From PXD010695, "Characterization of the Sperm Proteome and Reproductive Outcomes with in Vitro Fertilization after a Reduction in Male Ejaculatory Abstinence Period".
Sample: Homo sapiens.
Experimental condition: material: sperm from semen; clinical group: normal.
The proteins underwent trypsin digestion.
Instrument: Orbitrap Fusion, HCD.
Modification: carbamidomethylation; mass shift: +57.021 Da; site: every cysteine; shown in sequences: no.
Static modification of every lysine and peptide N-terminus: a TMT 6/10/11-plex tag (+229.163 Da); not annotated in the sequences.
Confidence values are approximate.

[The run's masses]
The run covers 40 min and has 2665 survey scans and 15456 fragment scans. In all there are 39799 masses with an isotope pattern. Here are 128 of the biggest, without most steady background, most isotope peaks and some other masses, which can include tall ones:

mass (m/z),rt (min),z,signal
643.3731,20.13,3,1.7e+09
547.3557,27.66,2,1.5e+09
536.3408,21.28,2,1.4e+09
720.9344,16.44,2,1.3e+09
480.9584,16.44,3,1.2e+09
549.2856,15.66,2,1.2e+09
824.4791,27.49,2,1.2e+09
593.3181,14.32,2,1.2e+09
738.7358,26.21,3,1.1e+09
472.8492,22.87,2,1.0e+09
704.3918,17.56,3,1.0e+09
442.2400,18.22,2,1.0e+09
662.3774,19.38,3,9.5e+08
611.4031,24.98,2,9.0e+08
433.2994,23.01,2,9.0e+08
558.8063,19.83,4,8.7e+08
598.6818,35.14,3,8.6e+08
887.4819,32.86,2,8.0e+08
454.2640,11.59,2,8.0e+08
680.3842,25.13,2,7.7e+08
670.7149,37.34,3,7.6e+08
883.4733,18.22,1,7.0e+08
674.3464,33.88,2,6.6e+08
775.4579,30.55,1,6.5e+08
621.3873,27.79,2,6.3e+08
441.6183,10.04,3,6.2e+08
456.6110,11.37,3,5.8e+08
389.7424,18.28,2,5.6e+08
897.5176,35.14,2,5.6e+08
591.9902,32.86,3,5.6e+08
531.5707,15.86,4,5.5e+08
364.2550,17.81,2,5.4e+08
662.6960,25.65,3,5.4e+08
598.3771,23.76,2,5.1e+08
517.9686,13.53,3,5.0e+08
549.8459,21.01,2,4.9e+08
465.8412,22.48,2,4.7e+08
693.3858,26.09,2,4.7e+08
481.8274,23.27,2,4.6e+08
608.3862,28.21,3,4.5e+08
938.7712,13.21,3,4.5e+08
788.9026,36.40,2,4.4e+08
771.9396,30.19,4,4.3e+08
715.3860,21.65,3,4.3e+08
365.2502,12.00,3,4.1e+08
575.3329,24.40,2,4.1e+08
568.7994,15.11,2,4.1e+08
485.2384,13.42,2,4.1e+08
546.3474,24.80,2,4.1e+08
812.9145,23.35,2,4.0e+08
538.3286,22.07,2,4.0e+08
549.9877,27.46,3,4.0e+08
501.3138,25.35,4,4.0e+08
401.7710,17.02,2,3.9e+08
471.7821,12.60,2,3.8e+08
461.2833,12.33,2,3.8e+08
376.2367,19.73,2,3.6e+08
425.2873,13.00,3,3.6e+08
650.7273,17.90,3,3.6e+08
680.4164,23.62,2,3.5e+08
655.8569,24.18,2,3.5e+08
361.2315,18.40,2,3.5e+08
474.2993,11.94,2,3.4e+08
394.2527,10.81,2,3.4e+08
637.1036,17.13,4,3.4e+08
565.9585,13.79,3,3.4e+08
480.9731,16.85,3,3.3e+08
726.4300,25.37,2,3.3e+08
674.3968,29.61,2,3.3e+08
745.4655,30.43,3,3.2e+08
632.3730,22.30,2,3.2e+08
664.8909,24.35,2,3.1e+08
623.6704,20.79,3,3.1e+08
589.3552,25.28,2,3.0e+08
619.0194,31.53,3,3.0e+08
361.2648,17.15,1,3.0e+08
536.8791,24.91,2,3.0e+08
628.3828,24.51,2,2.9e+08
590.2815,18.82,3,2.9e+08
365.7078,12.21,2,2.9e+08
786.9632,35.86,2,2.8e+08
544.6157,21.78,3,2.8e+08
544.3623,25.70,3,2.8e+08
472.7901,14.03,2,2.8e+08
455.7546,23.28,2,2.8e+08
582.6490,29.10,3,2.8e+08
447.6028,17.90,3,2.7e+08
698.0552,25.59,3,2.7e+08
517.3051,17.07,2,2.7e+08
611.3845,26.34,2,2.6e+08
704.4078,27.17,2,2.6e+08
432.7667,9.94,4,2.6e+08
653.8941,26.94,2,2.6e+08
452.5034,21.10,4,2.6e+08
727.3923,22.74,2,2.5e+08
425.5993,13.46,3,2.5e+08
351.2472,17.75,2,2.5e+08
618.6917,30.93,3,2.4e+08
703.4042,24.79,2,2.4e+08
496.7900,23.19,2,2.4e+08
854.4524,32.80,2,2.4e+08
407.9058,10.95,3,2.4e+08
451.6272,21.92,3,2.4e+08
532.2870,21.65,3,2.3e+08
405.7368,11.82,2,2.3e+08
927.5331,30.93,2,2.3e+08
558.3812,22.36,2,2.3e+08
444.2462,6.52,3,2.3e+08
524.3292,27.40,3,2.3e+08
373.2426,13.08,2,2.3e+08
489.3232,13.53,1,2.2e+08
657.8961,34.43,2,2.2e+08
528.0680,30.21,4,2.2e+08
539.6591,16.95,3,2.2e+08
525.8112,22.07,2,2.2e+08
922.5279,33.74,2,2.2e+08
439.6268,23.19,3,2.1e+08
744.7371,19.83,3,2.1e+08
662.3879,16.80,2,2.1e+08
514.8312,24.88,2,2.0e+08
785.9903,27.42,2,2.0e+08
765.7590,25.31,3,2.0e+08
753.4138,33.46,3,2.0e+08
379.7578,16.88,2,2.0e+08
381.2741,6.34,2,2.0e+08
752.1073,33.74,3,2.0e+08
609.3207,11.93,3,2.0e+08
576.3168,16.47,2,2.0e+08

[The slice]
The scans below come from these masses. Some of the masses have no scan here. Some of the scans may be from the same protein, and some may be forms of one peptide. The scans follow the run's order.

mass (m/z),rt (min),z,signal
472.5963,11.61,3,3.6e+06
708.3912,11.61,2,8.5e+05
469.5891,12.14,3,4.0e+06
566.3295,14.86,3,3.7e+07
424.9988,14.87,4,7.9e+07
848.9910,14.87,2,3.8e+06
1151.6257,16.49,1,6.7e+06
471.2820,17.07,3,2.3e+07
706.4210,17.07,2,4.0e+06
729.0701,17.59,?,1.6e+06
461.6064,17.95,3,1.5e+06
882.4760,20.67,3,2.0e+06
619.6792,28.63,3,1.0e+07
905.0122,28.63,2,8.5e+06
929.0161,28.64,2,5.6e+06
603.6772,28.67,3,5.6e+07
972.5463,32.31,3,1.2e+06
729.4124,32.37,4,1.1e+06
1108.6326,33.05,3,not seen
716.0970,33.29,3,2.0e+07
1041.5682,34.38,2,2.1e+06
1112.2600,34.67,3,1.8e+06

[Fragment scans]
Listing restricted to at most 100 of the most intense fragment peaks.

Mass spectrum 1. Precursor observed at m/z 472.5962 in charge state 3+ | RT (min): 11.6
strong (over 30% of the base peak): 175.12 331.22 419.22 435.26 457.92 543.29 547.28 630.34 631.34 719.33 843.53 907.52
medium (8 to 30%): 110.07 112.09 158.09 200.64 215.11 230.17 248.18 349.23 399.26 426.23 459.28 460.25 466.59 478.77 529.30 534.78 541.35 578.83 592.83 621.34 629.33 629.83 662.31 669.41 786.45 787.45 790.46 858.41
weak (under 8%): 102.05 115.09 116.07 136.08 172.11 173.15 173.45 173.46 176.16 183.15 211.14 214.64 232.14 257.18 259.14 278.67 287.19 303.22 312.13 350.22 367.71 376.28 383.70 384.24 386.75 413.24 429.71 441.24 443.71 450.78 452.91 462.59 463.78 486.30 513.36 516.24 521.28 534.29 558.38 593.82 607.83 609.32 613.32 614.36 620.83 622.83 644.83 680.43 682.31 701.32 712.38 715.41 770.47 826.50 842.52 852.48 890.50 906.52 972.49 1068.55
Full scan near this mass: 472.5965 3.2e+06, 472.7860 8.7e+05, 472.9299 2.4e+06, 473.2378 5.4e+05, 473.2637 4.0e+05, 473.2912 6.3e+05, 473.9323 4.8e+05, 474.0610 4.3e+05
Rank 1: TPIRGN[Deamidated]SEVGR 99%
Source protein: Isoform 7 of Septin-4 (SEPTIN4, O43236-7) (or a close relative)
Peak assignments: imm E at 102.05 | imm R-NH3 at 112.09 | y1-NH3 at 158.09 | y1 at 175.12 | y2-NH3 at 215.11 | tag ion at 230.17 | y2 at 232.14 | a1 at 303.22 | b1 at 331.22 | b4 2+ at 349.23 | y8-NH3 2+ at 429.71 | b6 2+ at 435.26 | y4 at 460.25 | p-H2O 3+ at 466.59 | b7 2+ at 478.77 | a3 at 513.36 | b8-H2O 2+ at 534.29 | b8-NH3 2+ at 534.78 | b3 at 541.35 | b8 2+ at 543.29 | y5 at 547.28 | b9 2+ at 592.83 | b10 2+ at 621.34 | y6 at 662.31 | b4-NH3 at 680.43 | y7-H2O at 701.32 | y7 at 719.33 | b6-NH3 at 852.48 | y8-NH3 at 858.41 | b8-NH3 at 1068.55

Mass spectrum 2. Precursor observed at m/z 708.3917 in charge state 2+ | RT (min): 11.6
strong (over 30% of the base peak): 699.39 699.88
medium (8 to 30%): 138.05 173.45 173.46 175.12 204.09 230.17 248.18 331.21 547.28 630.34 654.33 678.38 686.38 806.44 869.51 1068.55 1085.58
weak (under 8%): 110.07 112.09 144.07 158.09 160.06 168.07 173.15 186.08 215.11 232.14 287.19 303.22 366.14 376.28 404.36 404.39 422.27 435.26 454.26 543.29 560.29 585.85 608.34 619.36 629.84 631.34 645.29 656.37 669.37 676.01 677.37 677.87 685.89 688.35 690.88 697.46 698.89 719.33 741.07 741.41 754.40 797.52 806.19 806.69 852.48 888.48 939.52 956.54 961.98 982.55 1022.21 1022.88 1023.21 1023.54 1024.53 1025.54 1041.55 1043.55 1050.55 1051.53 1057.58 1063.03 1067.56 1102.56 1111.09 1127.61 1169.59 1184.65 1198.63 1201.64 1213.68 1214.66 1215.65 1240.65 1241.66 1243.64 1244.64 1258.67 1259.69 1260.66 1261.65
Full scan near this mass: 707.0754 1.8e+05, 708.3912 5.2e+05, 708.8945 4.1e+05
The same neutral mass as scan 1, at another charge and at about the same time. The peaks in common include that scan's b6 2+, b8 2+, y1, y2, y5 and y7.
Rank 1: TPIRGN[Deamidated]SEVGR 98%
Source protein: Isoform 7 of Septin-4 (SEPTIN4, O43236-7) (or a close relative)
Peak assignments: imm R-NH3 at 112.09 | y1-NH3 at 158.09 | y1 at 175.12 | y2-NH3 at 215.11 | tag ion at 230.17 | y2 at 232.14 | a1 at 303.22 | y3 at 331.21 | b6 2+ at 435.26 | b8 2+ at 543.29 | y5 at 547.28 | y6-NH3 at 645.29 | b4 at 697.46 | p-H2O 2+ at 699.39 | p-NH3 2+ at 699.88 | y7 at 719.33 | b6-NH3 at 852.48 | b6 at 869.51 | b7-NH3 at 939.52 | b7 at 956.54 | a8 at 1057.58 | b8-H2O at 1067.56 | b8-NH3 at 1068.55 | b8 at 1085.58 | b9 at 1184.65 | a10 at 1213.68 | b10 at 1241.66

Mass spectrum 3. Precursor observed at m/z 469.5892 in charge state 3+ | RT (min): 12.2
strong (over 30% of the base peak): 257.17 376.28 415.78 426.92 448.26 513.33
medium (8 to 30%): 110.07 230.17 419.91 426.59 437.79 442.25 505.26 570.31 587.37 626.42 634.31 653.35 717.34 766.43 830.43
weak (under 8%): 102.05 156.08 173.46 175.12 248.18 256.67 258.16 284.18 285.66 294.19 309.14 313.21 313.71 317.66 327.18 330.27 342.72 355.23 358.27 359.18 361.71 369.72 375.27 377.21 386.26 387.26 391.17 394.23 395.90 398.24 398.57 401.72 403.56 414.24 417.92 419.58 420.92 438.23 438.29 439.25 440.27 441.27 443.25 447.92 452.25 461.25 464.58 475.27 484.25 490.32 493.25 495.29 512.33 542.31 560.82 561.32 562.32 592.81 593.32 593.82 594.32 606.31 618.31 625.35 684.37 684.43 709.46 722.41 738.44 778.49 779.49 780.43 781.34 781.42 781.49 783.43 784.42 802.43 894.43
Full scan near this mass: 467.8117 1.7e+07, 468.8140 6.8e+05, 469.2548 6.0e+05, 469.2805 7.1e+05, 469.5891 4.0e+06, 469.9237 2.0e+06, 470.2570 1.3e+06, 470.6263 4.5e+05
Rank 1: M[Oxidation]QEM[Oxidation]LHK 99%
Source protein: Isoform 7 of Septin-4 (SEPTIN4, O43236-7) (or a close relative)
Peak assignments: imm E at 102.05 | imm H at 110.07 | tag ion at 230.17 | y2 2+ at 257.17 | y3 2+ at 313.71 | y1-H2O at 358.27 | y1 at 376.28 | b1 at 377.21 | b2-CH4SO at 441.27 | p-CH4SO 3+ at 448.26 | b2 at 505.26 | y2 at 513.33 | b3-CH4SO at 570.31 | a3 at 606.31 | y3 at 626.42 | b3 at 634.31 | y4-CH4SO at 709.46 | b4-CH4SO at 717.34 | b4 at 781.34 | b5-CH4SO at 830.43 | b5 at 894.43

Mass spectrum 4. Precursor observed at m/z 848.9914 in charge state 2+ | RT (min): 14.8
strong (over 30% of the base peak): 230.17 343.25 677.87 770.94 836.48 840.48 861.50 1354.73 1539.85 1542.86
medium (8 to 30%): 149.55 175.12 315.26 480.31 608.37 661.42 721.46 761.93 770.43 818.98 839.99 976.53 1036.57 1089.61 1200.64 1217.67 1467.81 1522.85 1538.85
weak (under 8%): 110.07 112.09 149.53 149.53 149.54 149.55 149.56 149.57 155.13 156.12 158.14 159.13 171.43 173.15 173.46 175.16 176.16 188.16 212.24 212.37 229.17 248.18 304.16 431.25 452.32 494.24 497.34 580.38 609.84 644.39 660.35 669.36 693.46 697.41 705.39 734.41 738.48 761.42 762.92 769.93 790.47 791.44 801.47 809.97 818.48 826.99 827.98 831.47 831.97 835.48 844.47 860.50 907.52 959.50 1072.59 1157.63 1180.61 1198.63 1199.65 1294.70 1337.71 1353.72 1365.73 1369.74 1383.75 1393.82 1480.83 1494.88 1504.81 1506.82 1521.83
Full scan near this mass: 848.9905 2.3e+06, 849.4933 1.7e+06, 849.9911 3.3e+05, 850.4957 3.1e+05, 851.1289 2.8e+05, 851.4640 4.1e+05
Rank 1: LHQLDAEKER 99%
Source protein: Tripeptidyl-peptidase 2 (TPP2, P29144)
Peak assignments: imm H at 110.07 | imm R-NH3 at 112.09 | y1 at 175.12 | tag ion at 230.17 | y2 at 304.16 | a1 at 315.26 | b1 at 343.25 | y5 2+ at 431.25 | a2 at 452.32 | b2 at 480.31 | int(HQLD) at 494.24 | a3 at 580.38 | b3 at 608.37 | y3-NH3 at 644.39 | y3 at 661.42 | y9-NH3 2+ at 669.36 | y9 2+ at 677.87 | a4 at 693.46 | b8 2+ at 697.41 | b4 at 721.46 | b9 2+ at 761.93 | y4 at 790.47 | b5-H2O at 818.48 | b5 at 836.48 | p-H2O 2+ at 839.99 | p-NH3 2+ at 840.48 | y5-NH3 at 844.47 | y5 at 861.50 | b6 at 907.52 | y6-NH3 at 959.50 | y6 at 976.53 | b7 at 1036.57 | y7-NH3 at 1072.59 | y7 at 1089.61 | y8-H2O at 1199.65 | y8-NH3 at 1200.64 | y8 at 1217.67 | y9-NH3 at 1337.71 | y9 at 1354.73 | b8 at 1393.82

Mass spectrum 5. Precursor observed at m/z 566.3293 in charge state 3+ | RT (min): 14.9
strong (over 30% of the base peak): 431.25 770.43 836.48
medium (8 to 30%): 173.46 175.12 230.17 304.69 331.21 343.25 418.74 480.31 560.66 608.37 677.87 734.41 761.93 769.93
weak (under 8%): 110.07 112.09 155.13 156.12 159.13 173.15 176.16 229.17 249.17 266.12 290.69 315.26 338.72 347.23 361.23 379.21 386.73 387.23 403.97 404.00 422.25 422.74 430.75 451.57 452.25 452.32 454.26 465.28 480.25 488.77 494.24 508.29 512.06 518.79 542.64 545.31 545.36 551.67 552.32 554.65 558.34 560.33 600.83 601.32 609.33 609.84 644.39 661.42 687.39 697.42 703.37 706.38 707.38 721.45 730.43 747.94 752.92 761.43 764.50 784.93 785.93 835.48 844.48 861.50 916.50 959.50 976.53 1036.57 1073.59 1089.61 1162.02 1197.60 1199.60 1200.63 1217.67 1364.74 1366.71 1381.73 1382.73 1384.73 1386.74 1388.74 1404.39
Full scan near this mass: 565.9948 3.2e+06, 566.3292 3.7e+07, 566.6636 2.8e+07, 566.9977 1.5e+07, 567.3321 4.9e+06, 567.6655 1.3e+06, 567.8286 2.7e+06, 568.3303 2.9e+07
The same neutral mass as scan 4, at another charge and at about the same time. Shared peaks include that scan's y1, y3, y5, y5 2+, y6, y7, y8 and y9 2+.
Rank 1: LHQLDAEKER 99%
Source protein: Tripeptidyl-peptidase 2 (TPP2, P29144)
Peak assignments: imm H at 110.07 | imm R-NH3 at 112.09 | y1 at 175.12 | tag ion at 230.17 | int(HQ) at 266.12 | b3 2+ at 304.69 | a1 at 315.26 | y3 2+ at 331.21 | b1 at 343.25 | b4 2+ at 361.23 | int(HQL) at 379.21 | y4-H2O 2+ at 386.73 | y4-H2O 2+ isotope at 387.23 | b5 2+ at 418.74 | y5-H2O 2+ at 422.25 | y5-NH3 2+ at 422.74 | y5 2+ at 431.25 | y9 3+ at 452.25 | a2 at 452.32 | b6 2+ at 454.26 | y6-NH3 2+ at 480.25 | b2 at 480.31 | y6 2+ at 488.77 | int(HQLD) at 494.24 | b7 2+ at 518.79 | y7 2+ at 545.31 | int(AEK) at 558.34 | p-H2O 3+ at 560.33 | p-NH3 3+ at 560.66 | y8-NH3 2+ at 600.83 | b3 at 608.37 | y3-NH3 at 644.39 | y3 at 661.42 | y9 2+ at 677.87 | int(AEKE) at 687.39 | b8 2+ at 697.42 | b4 at 721.45 | b9 2+ at 761.93 | b5 at 836.48 | y5-NH3 at 844.48 | y5 at 861.50 | y6-NH3 at 959.50 | y6 at 976.53 | b7 at 1036.57 | y7 at 1089.61 | y8-NH3 at 1200.63 | y8 at 1217.67

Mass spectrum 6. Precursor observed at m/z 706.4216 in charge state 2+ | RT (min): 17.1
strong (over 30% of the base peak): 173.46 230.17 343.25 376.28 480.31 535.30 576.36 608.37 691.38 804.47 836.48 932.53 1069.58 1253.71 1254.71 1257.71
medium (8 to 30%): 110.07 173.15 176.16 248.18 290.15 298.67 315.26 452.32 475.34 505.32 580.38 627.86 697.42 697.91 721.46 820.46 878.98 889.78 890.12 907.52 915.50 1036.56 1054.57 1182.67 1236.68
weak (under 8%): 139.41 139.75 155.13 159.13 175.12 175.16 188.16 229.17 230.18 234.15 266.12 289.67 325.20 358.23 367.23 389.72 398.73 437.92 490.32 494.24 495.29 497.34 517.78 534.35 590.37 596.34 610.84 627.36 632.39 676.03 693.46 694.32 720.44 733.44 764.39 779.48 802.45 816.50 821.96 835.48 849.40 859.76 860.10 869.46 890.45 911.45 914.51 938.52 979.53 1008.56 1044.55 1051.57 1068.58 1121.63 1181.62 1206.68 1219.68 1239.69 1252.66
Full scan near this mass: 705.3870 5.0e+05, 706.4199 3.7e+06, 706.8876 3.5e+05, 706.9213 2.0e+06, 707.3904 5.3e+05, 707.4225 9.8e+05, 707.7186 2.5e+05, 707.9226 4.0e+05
Against scan 5, the neutral mass is about 285.14 Da lighter. The peaks in common include that scan's b1, b2, b3, b4, b5 and b7. Moved by the same mass: scan 5's y3 to 376.28 (y1 here), y5 to 576.36 (y3 here), y6 to 691.38 (y4 here), y7 to 804.47 (y5 here), y8 to 932.53 (y6 here).
Rank 1: LHQLDAEK 99%
Source protein: Tripeptidyl-peptidase 2 (TPP2, P29144)
Peak assignments: imm H at 110.07 | tag ion at 230.17 | int(HQ) at 266.12 | a1 at 315.26 | b1 at 343.25 | y1 at 376.28 | a2 at 452.32 | b2 at 480.31 | int(HQLD) at 494.24 | y2 at 505.32 | y7 2+ at 535.30 | y3 at 576.36 | a3 at 580.38 | b3 at 608.37 | y4 at 691.38 | a4 at 693.46 | p-H2O 2+ at 697.42 | p-NH3 2+ at 697.91 | b4 at 721.46 | y5 at 804.47 | b5 at 836.48 | b6 at 907.52 | y6-H2O at 914.51 | y6-NH3 at 915.50 | y6 at 932.53 | a7 at 1008.56 | b7 at 1036.56 | y7-H2O at 1051.57 | y7 at 1069.58

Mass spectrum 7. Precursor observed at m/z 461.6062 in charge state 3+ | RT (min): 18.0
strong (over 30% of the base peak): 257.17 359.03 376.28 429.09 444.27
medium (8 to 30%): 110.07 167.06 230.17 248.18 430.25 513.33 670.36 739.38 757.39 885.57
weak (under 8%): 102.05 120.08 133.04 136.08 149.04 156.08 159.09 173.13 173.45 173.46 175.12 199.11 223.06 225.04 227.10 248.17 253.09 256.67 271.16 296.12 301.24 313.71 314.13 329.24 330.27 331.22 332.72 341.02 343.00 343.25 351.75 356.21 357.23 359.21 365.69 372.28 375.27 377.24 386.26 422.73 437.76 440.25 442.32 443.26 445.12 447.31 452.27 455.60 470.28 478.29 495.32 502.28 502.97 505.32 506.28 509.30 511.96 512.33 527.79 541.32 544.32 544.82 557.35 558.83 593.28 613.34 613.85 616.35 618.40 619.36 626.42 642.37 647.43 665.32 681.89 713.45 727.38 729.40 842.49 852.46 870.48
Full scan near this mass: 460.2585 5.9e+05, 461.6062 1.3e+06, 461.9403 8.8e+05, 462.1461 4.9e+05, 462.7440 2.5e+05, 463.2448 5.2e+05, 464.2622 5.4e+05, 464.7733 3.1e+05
Rank 1: VDPESLHK 99%
Source protein: Isoform 7 of Septin-4 (SEPTIN4, O43236-7) (or a close relative)
Peak assignments: imm E at 102.05 | imm H at 110.07 | int(PE-CO) at 199.11 | int(PE) at 227.10 | tag ion at 230.17 | y2 2+ at 257.17 | int(PES-H2O) at 296.12 | a1 at 301.24 | y3 2+ at 313.71 | int(PES) at 314.13 | b1 at 329.24 | y4 2+ at 357.23 | y1 at 376.28 | b2 at 444.27 | p-H2O 3+ at 455.60 | y6 2+ at 470.28 | y2-H2O at 495.32 | y2 at 513.33 | y7 2+ at 527.79 | b3 at 541.32 | y3 at 626.42 | a4 at 642.37 | b4 at 670.36 | y4 at 713.45 | a5 at 729.40 | b5-H2O at 739.38 | b5 at 757.39 | y5 at 842.49 | b6-H2O at 852.46 | b6 at 870.48

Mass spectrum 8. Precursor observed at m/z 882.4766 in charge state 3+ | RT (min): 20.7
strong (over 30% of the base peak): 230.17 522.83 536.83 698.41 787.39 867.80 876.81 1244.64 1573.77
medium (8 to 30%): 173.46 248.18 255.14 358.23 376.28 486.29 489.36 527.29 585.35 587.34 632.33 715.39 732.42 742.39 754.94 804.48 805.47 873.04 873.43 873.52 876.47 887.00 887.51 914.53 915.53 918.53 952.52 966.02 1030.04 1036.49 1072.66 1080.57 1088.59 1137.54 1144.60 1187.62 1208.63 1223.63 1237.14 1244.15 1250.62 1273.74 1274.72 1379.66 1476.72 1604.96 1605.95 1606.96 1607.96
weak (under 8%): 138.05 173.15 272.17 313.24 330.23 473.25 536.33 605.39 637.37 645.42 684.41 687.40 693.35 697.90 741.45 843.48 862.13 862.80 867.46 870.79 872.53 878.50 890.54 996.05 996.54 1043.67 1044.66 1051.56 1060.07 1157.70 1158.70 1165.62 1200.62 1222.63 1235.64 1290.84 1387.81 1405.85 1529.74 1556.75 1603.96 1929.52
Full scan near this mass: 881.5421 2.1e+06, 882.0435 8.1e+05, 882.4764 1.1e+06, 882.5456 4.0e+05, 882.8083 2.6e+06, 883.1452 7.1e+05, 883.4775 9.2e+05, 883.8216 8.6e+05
Rank 1: QQTQKPPEITYMSQGPTPR 99%
Source protein: Isoform 7 of Septin-4 (SEPTIN4, O43236-7) (or a close relative)
Peak assignments: tag ion at 230.17 | y2-NH3 at 255.14 | y2 at 272.17 | a1 at 330.23 | b1 at 358.23 | b2 at 486.29 | y5 at 527.29 | b5 2+ at 536.83 | b6 2+ at 585.35 | b3 at 587.34 | a4 at 687.40 | b8 2+ at 698.41 | b4 at 715.39 | y7 at 742.39 | b9 2+ at 754.94 | y14 2+ at 787.39 | b10 2+ at 805.47 | y8 at 873.43 | p-H2O 3+ at 876.47 | p-NH3 3+ at 876.81 | b11-NH3 2+ at 878.50 | b11 2+ at 887.00 | b11 2+ isotope at 887.51 | b12 2+ at 952.52 | y15 2+ at 966.02 | b13 2+ at 996.05 | b13 2+ isotope at 996.54 | y16 2+ at 1030.04 | y9 at 1036.49 | a5 at 1044.66 | b14-NH3 2+ at 1051.56 | b14 2+ at 1060.07 | b5 at 1072.66 | y17 2+ at 1080.57 | b15 2+ at 1088.59 | y10 at 1137.54 | y18 2+ at 1144.60 | b17 2+ at 1187.62 | y11 at 1250.62 | y12 at 1379.66 | y13 at 1476.72 | y14-NH3 at 1556.75 | y14 at 1573.77

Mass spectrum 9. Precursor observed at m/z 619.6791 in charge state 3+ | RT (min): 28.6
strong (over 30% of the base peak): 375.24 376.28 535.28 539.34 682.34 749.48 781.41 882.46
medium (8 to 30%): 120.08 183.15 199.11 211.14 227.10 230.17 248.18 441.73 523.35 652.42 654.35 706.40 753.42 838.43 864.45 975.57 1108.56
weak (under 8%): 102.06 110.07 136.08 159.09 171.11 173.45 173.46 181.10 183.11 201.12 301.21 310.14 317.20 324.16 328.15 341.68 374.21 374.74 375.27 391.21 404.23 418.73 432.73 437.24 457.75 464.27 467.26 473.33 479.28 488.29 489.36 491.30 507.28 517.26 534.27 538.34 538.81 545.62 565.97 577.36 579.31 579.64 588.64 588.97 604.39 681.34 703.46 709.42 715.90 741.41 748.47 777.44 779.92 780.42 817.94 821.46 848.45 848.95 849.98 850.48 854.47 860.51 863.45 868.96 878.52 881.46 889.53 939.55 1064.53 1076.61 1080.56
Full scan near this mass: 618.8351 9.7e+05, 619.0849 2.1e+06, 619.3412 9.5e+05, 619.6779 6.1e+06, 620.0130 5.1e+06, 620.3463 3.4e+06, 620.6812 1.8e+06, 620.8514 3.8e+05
Rank 1: SSMFVTPEPIYK 99%
Source protein: Isoform 7 of Septin-4 (SEPTIN4, O43236-7) (or a close relative)
Peak assignments: imm E at 102.06 | imm F at 120.08 | imm Y at 136.08 | int(TP-CO) at 171.11 | int(TP-H2O) at 181.10 | int(VT-H2O) at 183.11 | int(PI-CO) at 183.15 | int(TP) at 199.11 | int(VT) at 201.12 | int(PI) at 211.14 | int(PE) at 227.10 | tag ion at 230.17 | int(TPE-H2O) at 310.14 | b1 at 317.20 | int(PEP) at 324.16 | int(TPE) at 328.15 | int(PIY) at 374.21 | y4 2+ at 375.24 | y1 at 376.28 | b2 at 404.23 | int(PEPI) at 437.24 | y6-H2O 2+ at 479.28 | y6 2+ at 488.29 | a3 at 507.28 | b3-H2O at 517.26 | b3 at 535.28 | y7 2+ at 538.81 | y2 at 539.34 | y3 at 652.42 | a4 at 654.35 | b4 at 682.34 | y4 at 749.48 | a5 at 753.42 | b5 at 781.41 | a6 at 854.47 | y5-H2O at 860.51 | b6-H2O at 864.45 | y5 at 878.52 | b6 at 882.46 | y6 at 975.57 | y7 at 1076.61 | a8 at 1080.56 | b8 at 1108.56

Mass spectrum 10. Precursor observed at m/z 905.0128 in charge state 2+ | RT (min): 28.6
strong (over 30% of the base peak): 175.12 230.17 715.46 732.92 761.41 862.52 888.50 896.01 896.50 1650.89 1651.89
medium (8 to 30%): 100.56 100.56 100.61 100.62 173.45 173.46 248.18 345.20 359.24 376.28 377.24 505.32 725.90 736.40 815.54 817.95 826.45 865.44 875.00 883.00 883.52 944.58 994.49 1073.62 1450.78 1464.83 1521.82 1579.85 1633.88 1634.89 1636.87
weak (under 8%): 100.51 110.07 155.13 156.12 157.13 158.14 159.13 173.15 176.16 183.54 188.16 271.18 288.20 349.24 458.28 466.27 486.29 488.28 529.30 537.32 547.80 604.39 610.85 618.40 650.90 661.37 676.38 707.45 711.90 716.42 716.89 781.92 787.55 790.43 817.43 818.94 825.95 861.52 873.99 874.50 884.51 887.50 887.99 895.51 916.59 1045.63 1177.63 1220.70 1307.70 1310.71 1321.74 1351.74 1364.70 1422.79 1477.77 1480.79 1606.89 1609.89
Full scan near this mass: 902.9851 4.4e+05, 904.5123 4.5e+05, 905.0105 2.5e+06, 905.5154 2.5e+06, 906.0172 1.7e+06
Rank 1: DLKEEFTEALR 99%
Source protein: Tripeptidyl-peptidase 2 (TPP2, P29144)
Peak assignments: y1 at 175.12 | tag ion at 230.17 | y2-NH3 at 271.18 | y2 at 288.20 | b1 at 345.20 | y3 at 359.24 | b2 at 458.28 | y4 at 488.28 | b5 2+ at 537.32 | b6 2+ at 610.85 | b7 2+ at 661.37 | y9 2+ at 676.38 | b8-H2O 2+ at 716.89 | b8 2+ at 725.90 | y10 2+ at 732.92 | y6 at 736.40 | b9 2+ at 761.41 | a3 at 787.55 | b3 at 815.54 | b10 2+ at 817.95 | y7 at 865.44 | p-H2O 2+ at 896.01 | p-NH3 2+ at 896.50 | a4 at 916.59 | b4 at 944.58 | y8 at 994.49 | a5 at 1045.63 | b5 at 1073.62 | b6 at 1220.70 | b7 at 1321.74 | y9 at 1351.74 | a8 at 1422.79 | b8 at 1450.78 | y10 at 1464.83 | b9 at 1521.82

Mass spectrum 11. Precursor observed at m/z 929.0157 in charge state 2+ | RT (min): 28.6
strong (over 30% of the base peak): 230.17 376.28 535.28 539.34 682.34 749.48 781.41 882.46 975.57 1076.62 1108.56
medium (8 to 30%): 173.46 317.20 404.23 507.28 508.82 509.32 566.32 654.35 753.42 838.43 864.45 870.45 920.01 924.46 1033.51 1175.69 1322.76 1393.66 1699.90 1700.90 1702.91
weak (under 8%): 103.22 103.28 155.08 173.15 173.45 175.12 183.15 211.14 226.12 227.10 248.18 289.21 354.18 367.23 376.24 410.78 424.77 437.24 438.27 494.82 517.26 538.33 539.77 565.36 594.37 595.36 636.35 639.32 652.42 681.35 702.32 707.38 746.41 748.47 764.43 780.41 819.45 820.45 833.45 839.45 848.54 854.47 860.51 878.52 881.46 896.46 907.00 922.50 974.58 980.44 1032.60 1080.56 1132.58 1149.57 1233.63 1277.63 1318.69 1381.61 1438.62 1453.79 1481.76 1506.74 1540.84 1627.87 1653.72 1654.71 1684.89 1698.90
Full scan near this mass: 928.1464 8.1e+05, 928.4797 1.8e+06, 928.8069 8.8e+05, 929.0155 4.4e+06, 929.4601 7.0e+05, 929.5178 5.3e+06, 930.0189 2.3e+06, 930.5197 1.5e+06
Same neutral mass as scan 9, at another charge and at about the same time. The peaks in common include that scan's b8, y1, y2, y3, y4, y5, y6 and y7.
Rank 1: SSMFVTPEPIYK 99%
Source protein: Isoform 7 of Septin-4 (SEPTIN4, O43236-7) (or a close relative)
Peak assignments: int(PI-CO) at 183.15 | int(PI) at 211.14 | int(PE) at 227.10 | tag ion at 230.17 | a1 at 289.21 | b1 at 317.20 | a2 at 376.24 | y1 at 376.28 | b2 at 404.23 | int(PEPI) at 437.24 | a3 at 507.28 | b3-H2O at 517.26 | b3 at 535.28 | y2 at 539.34 | y3 at 652.42 | a4 at 654.35 | b4 at 682.34 | y4 at 749.48 | a5 at 753.42 | b5 at 781.41 | a6 at 854.47 | y5-H2O at 860.51 | b6-H2O at 864.45 | y5 at 878.52 | b6 at 882.46 | p-H2O 2+ at 920.01 | y6 at 975.57 | y7 at 1076.62 | a8 at 1080.56 | b8 at 1108.56 | y8 at 1175.69 | b10 at 1318.69 | y9 at 1322.76 | y10 at 1453.79 | b11 at 1481.76 | y11 at 1540.84

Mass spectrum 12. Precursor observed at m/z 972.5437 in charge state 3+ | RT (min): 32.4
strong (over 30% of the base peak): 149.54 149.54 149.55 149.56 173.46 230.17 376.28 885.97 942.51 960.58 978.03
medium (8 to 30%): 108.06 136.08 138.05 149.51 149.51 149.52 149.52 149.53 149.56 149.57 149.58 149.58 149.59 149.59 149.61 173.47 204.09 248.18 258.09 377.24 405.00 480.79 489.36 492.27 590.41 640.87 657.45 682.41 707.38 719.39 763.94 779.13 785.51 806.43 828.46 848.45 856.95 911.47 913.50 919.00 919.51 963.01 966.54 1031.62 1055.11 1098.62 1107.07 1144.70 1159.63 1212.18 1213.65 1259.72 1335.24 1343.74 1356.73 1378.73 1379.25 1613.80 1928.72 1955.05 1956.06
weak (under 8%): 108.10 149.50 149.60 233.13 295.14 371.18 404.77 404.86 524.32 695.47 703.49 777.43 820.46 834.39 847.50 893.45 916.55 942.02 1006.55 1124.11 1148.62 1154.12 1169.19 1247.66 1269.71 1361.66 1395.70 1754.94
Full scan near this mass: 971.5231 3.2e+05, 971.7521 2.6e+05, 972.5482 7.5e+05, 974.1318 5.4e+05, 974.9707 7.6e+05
Rank 1: FDVQSSLKYEDLAPCITLK via the M+1 peak 99%
Source protein: Tripeptidyl-peptidase 2 (TPP2, P29144)
Peak assignments: imm Y at 136.08 | tag ion at 230.17 | int(PC) at 258.09 | int(PCI) at 371.18 | y1 at 376.28 | b1 at 377.24 | y6 2+ at 480.79 | y2 at 489.36 | b2 at 492.27 | y3 at 590.41 | b8 2+ at 682.41 | y4 at 703.49 | b4 at 719.39 | b9 2+ at 763.94 | b5 at 806.43 | b10 2+ at 828.46 | b11 2+ at 885.97 | b6 at 893.45 | b12 2+ at 942.51 | y6 at 960.58 | p-NH3 3+ at 966.54 | b13 2+ at 978.03 | b7 at 1006.55 | y7 at 1031.62 | y14 2+ at 1055.11 | y15 2+ at 1098.62 | y8 at 1144.70 | b16-H2O 2+ at 1154.12 | y17 2+ at 1212.18 | b17 2+ at 1213.65 | y9 at 1259.72 | y18 2+ at 1269.71 | b13 at 1955.05 | b13 isotope at 1956.06

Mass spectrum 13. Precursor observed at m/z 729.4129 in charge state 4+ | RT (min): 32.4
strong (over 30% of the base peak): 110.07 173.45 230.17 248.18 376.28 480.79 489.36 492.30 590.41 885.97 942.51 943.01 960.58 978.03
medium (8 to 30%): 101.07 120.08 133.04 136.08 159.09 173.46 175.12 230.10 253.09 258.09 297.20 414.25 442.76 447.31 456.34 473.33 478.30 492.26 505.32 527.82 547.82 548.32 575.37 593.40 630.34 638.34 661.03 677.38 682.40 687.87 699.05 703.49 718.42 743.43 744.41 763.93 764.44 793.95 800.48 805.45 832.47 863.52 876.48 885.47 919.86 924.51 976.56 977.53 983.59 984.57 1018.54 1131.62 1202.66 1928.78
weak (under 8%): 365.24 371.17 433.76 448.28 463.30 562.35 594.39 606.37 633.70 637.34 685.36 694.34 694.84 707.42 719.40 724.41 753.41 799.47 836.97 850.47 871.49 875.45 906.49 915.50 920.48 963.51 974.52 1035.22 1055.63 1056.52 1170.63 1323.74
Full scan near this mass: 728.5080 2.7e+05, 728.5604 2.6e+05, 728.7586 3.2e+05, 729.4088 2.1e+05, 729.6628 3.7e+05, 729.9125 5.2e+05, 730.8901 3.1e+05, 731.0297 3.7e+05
Rank 1: FDVQSSLKYEDLAPCITLK 99%
Source protein: Tripeptidyl-peptidase 2 (TPP2, P29144)
Peak assignments: imm Q at 101.07 | imm F at 120.08 | imm C(cam) at 133.04 | imm Y at 136.08 | tag ion at 230.17 | int(PCI) at 371.17 | y1 at 376.28 | y6 2+ at 480.79 | y2 at 489.36 | b2 at 492.26 | y3 at 590.41 | b8 2+ at 682.40 | y4 at 703.49 | b4 at 719.40 | b9 2+ at 763.93 | b9 2+ isotope at 764.44 | y5 at 863.52 | b6-H2O at 875.45 | b11 2+ at 885.97 | b12 2+ at 942.51 | b12 2+ isotope at 943.01 | y6 at 960.58 | b13 2+ at 978.03

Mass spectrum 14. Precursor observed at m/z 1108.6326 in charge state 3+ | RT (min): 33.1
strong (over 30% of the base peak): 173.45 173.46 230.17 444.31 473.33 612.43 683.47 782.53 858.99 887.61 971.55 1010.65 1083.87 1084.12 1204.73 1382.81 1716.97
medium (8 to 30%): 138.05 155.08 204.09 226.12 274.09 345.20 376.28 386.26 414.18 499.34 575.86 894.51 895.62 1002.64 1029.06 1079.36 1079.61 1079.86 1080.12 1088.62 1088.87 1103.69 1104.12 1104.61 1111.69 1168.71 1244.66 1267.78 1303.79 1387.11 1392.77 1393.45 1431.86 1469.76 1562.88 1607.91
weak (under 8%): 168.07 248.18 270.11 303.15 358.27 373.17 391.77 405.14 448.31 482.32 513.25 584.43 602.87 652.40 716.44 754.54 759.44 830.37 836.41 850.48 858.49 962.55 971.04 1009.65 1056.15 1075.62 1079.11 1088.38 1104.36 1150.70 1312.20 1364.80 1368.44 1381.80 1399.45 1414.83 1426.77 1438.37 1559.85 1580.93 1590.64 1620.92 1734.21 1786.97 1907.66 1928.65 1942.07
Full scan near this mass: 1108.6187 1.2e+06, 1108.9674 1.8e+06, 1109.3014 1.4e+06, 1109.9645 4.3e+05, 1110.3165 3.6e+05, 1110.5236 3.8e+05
Rank 1: GVLIAVLDTGVDPGAPGMQVTTDGKPK 99%
Source protein: Tripeptidyl-peptidase 2 (TPP2, P29144)
Peak assignments: int(PG) at 155.08 | int(PGA) at 226.12 | tag ion at 230.17 | int(DPG) at 270.11 | a2 at 358.27 | int(DTGV) at 373.17 | y1 at 376.28 | b2 at 386.26 | int(PGMQ) at 414.18 | y4 2+ at 444.31 | y2 at 473.33 | b3 at 499.34 | int(PGMQV) at 513.25 | a4 at 584.43 | y7 2+ at 602.87 | b4 at 612.43 | y8 2+ at 652.40 | b5 at 683.47 | y9 2+ at 716.44 | a6 at 754.54 | b6 at 782.53 | y12-NH3 2+ at 850.48 | y12 2+ at 858.99 | y4 at 887.61 | y13 2+ at 894.51 | b7 at 895.62 | y15-H2O 2+ at 962.55 | y15 2+ at 971.55 | y5 at 1002.64 | b8 at 1010.65 | y16 2+ at 1029.06 | y6 at 1103.69 | b9 at 1111.69 | b10-H2O at 1150.70 | b10 at 1168.71 | y7 at 1204.73 | b11 at 1267.78 | y8 at 1303.79 | y22-H2O 2+ at 1312.20 | b12-H2O at 1364.80 | b12 at 1382.81 | y9-NH3 at 1414.83 | y9 at 1431.86 | b15 at 1607.91 | y12 at 1716.97 | y15 at 1942.07

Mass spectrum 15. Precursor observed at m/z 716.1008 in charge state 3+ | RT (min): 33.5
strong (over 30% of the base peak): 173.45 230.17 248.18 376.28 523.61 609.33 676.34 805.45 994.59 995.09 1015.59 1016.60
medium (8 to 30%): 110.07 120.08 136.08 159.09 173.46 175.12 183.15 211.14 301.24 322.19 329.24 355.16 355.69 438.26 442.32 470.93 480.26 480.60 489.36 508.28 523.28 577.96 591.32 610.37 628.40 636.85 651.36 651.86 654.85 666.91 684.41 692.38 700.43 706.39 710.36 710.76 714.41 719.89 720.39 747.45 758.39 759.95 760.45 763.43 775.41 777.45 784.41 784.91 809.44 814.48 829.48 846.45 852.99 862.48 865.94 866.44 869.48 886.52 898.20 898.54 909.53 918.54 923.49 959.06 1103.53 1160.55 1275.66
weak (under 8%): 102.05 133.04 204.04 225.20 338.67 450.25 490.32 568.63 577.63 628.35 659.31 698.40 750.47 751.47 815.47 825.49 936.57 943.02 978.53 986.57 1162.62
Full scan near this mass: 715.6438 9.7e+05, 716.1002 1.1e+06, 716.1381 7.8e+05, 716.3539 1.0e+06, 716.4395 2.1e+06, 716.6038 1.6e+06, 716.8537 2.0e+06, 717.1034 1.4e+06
Rank 1: VIWWLKDEEIK 99%
Source protein: Isoform 7 of Septin-4 (SEPTIN4, O43236-7)
Peak assignments: imm E at 102.05 | imm W at 159.09 | tag ion at 230.17 | a1 at 301.24 | b1 at 329.24 | y1 at 376.28 | b2 at 442.32 | y2 at 489.36 | y6 2+ at 610.37 | b3 at 628.40 | y7 2+ at 666.91 | b7 2+ at 700.43 | y4 at 747.45 | y8 2+ at 759.95 | y8 2+ isotope at 760.45 | b4 at 814.48 | b9 2+ at 829.48 | y9 2+ at 852.99 | y5 at 862.48 | y10 2+ at 909.53

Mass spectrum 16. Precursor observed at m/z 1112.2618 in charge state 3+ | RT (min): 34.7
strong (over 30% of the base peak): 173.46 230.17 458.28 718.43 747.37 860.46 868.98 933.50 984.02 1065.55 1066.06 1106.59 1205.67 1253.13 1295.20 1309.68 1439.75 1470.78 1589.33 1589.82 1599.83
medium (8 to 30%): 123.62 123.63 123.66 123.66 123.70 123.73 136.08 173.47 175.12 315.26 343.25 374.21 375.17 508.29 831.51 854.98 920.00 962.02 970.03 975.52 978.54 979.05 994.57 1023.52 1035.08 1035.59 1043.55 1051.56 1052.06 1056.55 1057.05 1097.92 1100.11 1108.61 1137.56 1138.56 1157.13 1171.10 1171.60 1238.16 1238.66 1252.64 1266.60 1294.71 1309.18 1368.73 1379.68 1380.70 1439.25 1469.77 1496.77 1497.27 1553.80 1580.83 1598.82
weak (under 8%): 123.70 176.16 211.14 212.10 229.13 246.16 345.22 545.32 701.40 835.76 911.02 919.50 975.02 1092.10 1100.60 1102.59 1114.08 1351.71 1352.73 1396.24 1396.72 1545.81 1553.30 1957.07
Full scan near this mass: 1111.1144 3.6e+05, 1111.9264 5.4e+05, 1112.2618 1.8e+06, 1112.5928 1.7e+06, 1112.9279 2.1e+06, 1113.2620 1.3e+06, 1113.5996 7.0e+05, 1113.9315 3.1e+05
Rank 1: LDSSDIYNELKETYPNYLPLYVAR 99%
Source protein: Tripeptidyl-peptidase 2 (TPP2, P29144)
Peak assignments: imm Y at 136.08 | y1 at 175.12 | int(LP) at 211.14 | int(PN) at 212.10 | y2-NH3 at 229.13 | tag ion at 230.17 | y2 at 246.16 | a1 at 315.26 | b1 at 343.25 | y3 at 345.22 | int(YLP) at 374.21 | int(YPN) at 375.17 | b2 at 458.28 | y4 at 508.29 | b3 at 545.32 | y6-NH3 at 701.40 | y6 at 718.43 | b5 at 747.37 | y7 at 831.51 | b6 at 860.46 | b11 2+ at 868.98 | b12 2+ at 933.50 | y14-NH3 2+ at 970.03 | b13-H2O 2+ at 975.02 | b13-NH3 2+ at 975.52 | y14 2+ at 978.54 | y14 2+ isotope at 979.05 | b13 2+ at 984.02 | y8 at 994.57 | b7 at 1023.52 | y15 2+ at 1035.08 | y15 2+ isotope at 1035.59 | b14-H2O 2+ at 1056.55 | b14-H2O 2+ isotope at 1057.05 | b14 2+ at 1065.55 | b14 2+ isotope at 1066.06 | p-NH3 3+ at 1106.59 | y9 at 1108.61 | b15 2+ at 1114.08 | b8 at 1137.56 | b8 isotope at 1138.56 | b16 2+ at 1171.10 | y10 at 1205.67 | y18 2+ at 1238.16 | y18 2+ isotope at 1238.66 | b17 2+ at 1252.64 | b17 2+ isotope at 1253.13 | b9 at 1266.60 | y19 2+ at 1294.71 | y19 2+ isotope at 1295.20 | b18 2+ at 1309.18 | b18 2+ isotope at 1309.68 | y11-NH3 at 1351.71 | y11 at 1368.73 | b10 at 1379.68 | y22 2+ at 1439.25 | y22 2+ isotope at 1439.75 | y12 at 1469.77 | y12 isotope at 1470.78 | y23 2+ at 1496.77 | y23 2+ isotope at 1497.27 | b23 2+ at 1580.83 | y13 at 1598.82 | y13 isotope at 1599.83

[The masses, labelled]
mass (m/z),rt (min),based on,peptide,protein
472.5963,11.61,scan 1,TPIRGN[Deamidated]SEVGR,SEPTIN4 (or a close relative)
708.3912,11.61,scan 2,TPIRGN[Deamidated]SEVGR,SEPTIN4 (or a close relative)
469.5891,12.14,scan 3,M[Oxidation]QEM[Oxidation]LHK,SEPTIN4 (or a close relative)
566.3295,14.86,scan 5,LHQLDAEKER,TPP2
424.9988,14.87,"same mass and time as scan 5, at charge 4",LHQLDAEKER,TPP2
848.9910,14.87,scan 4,LHQLDAEKER,TPP2
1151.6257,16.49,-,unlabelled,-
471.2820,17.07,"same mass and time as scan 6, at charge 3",LHQLDAEK,TPP2
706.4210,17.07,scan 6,LHQLDAEK,TPP2
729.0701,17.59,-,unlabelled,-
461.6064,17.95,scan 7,VDPESLHK,SEPTIN4 (or a close relative)
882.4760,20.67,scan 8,QQTQKPPEITYMSQGPTPR,SEPTIN4 (or a close relative)
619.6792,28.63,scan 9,SSMFVTPEPIYK,SEPTIN4 (or a close relative)
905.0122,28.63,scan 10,DLKEEFTEALR,TPP2
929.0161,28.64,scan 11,SSMFVTPEPIYK,SEPTIN4 (or a close relative)
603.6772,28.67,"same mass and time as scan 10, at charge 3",DLKEEFTEALR,TPP2
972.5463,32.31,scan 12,FDVQSSLKYEDLAPCITLK via the M+1 peak,TPP2
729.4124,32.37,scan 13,FDVQSSLKYEDLAPCITLK,TPP2
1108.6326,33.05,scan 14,GVLIAVLDTGVDPGAPGMQVTTDGKPK,TPP2
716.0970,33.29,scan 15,VIWWLKDEEIK,SEPTIN4
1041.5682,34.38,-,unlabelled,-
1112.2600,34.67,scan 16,LDSSDIYNELKETYPNYLPLYVAR,TPP2

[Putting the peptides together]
- Scans 1, 2, 3, 7, 8, 9, 11 and 15: 6 peptides of Isoform 7 of Septin-4 (SEPTIN4, O43236-7). These scans cover residues 291-298, 323-333, 362-392, 530-540 and 981-987 of its 996 residues. 5 of the peptides could also come from a close relative.
- Scans 4, 5, 6, 10, 12, 13, 14 and 16: 6 peptides of Tripeptidyl-peptidase 2 (TPP2, P29144). These scans cover residues 37-63, 773-791, 1016-1026 and 1036-1069 of its 1249 residues.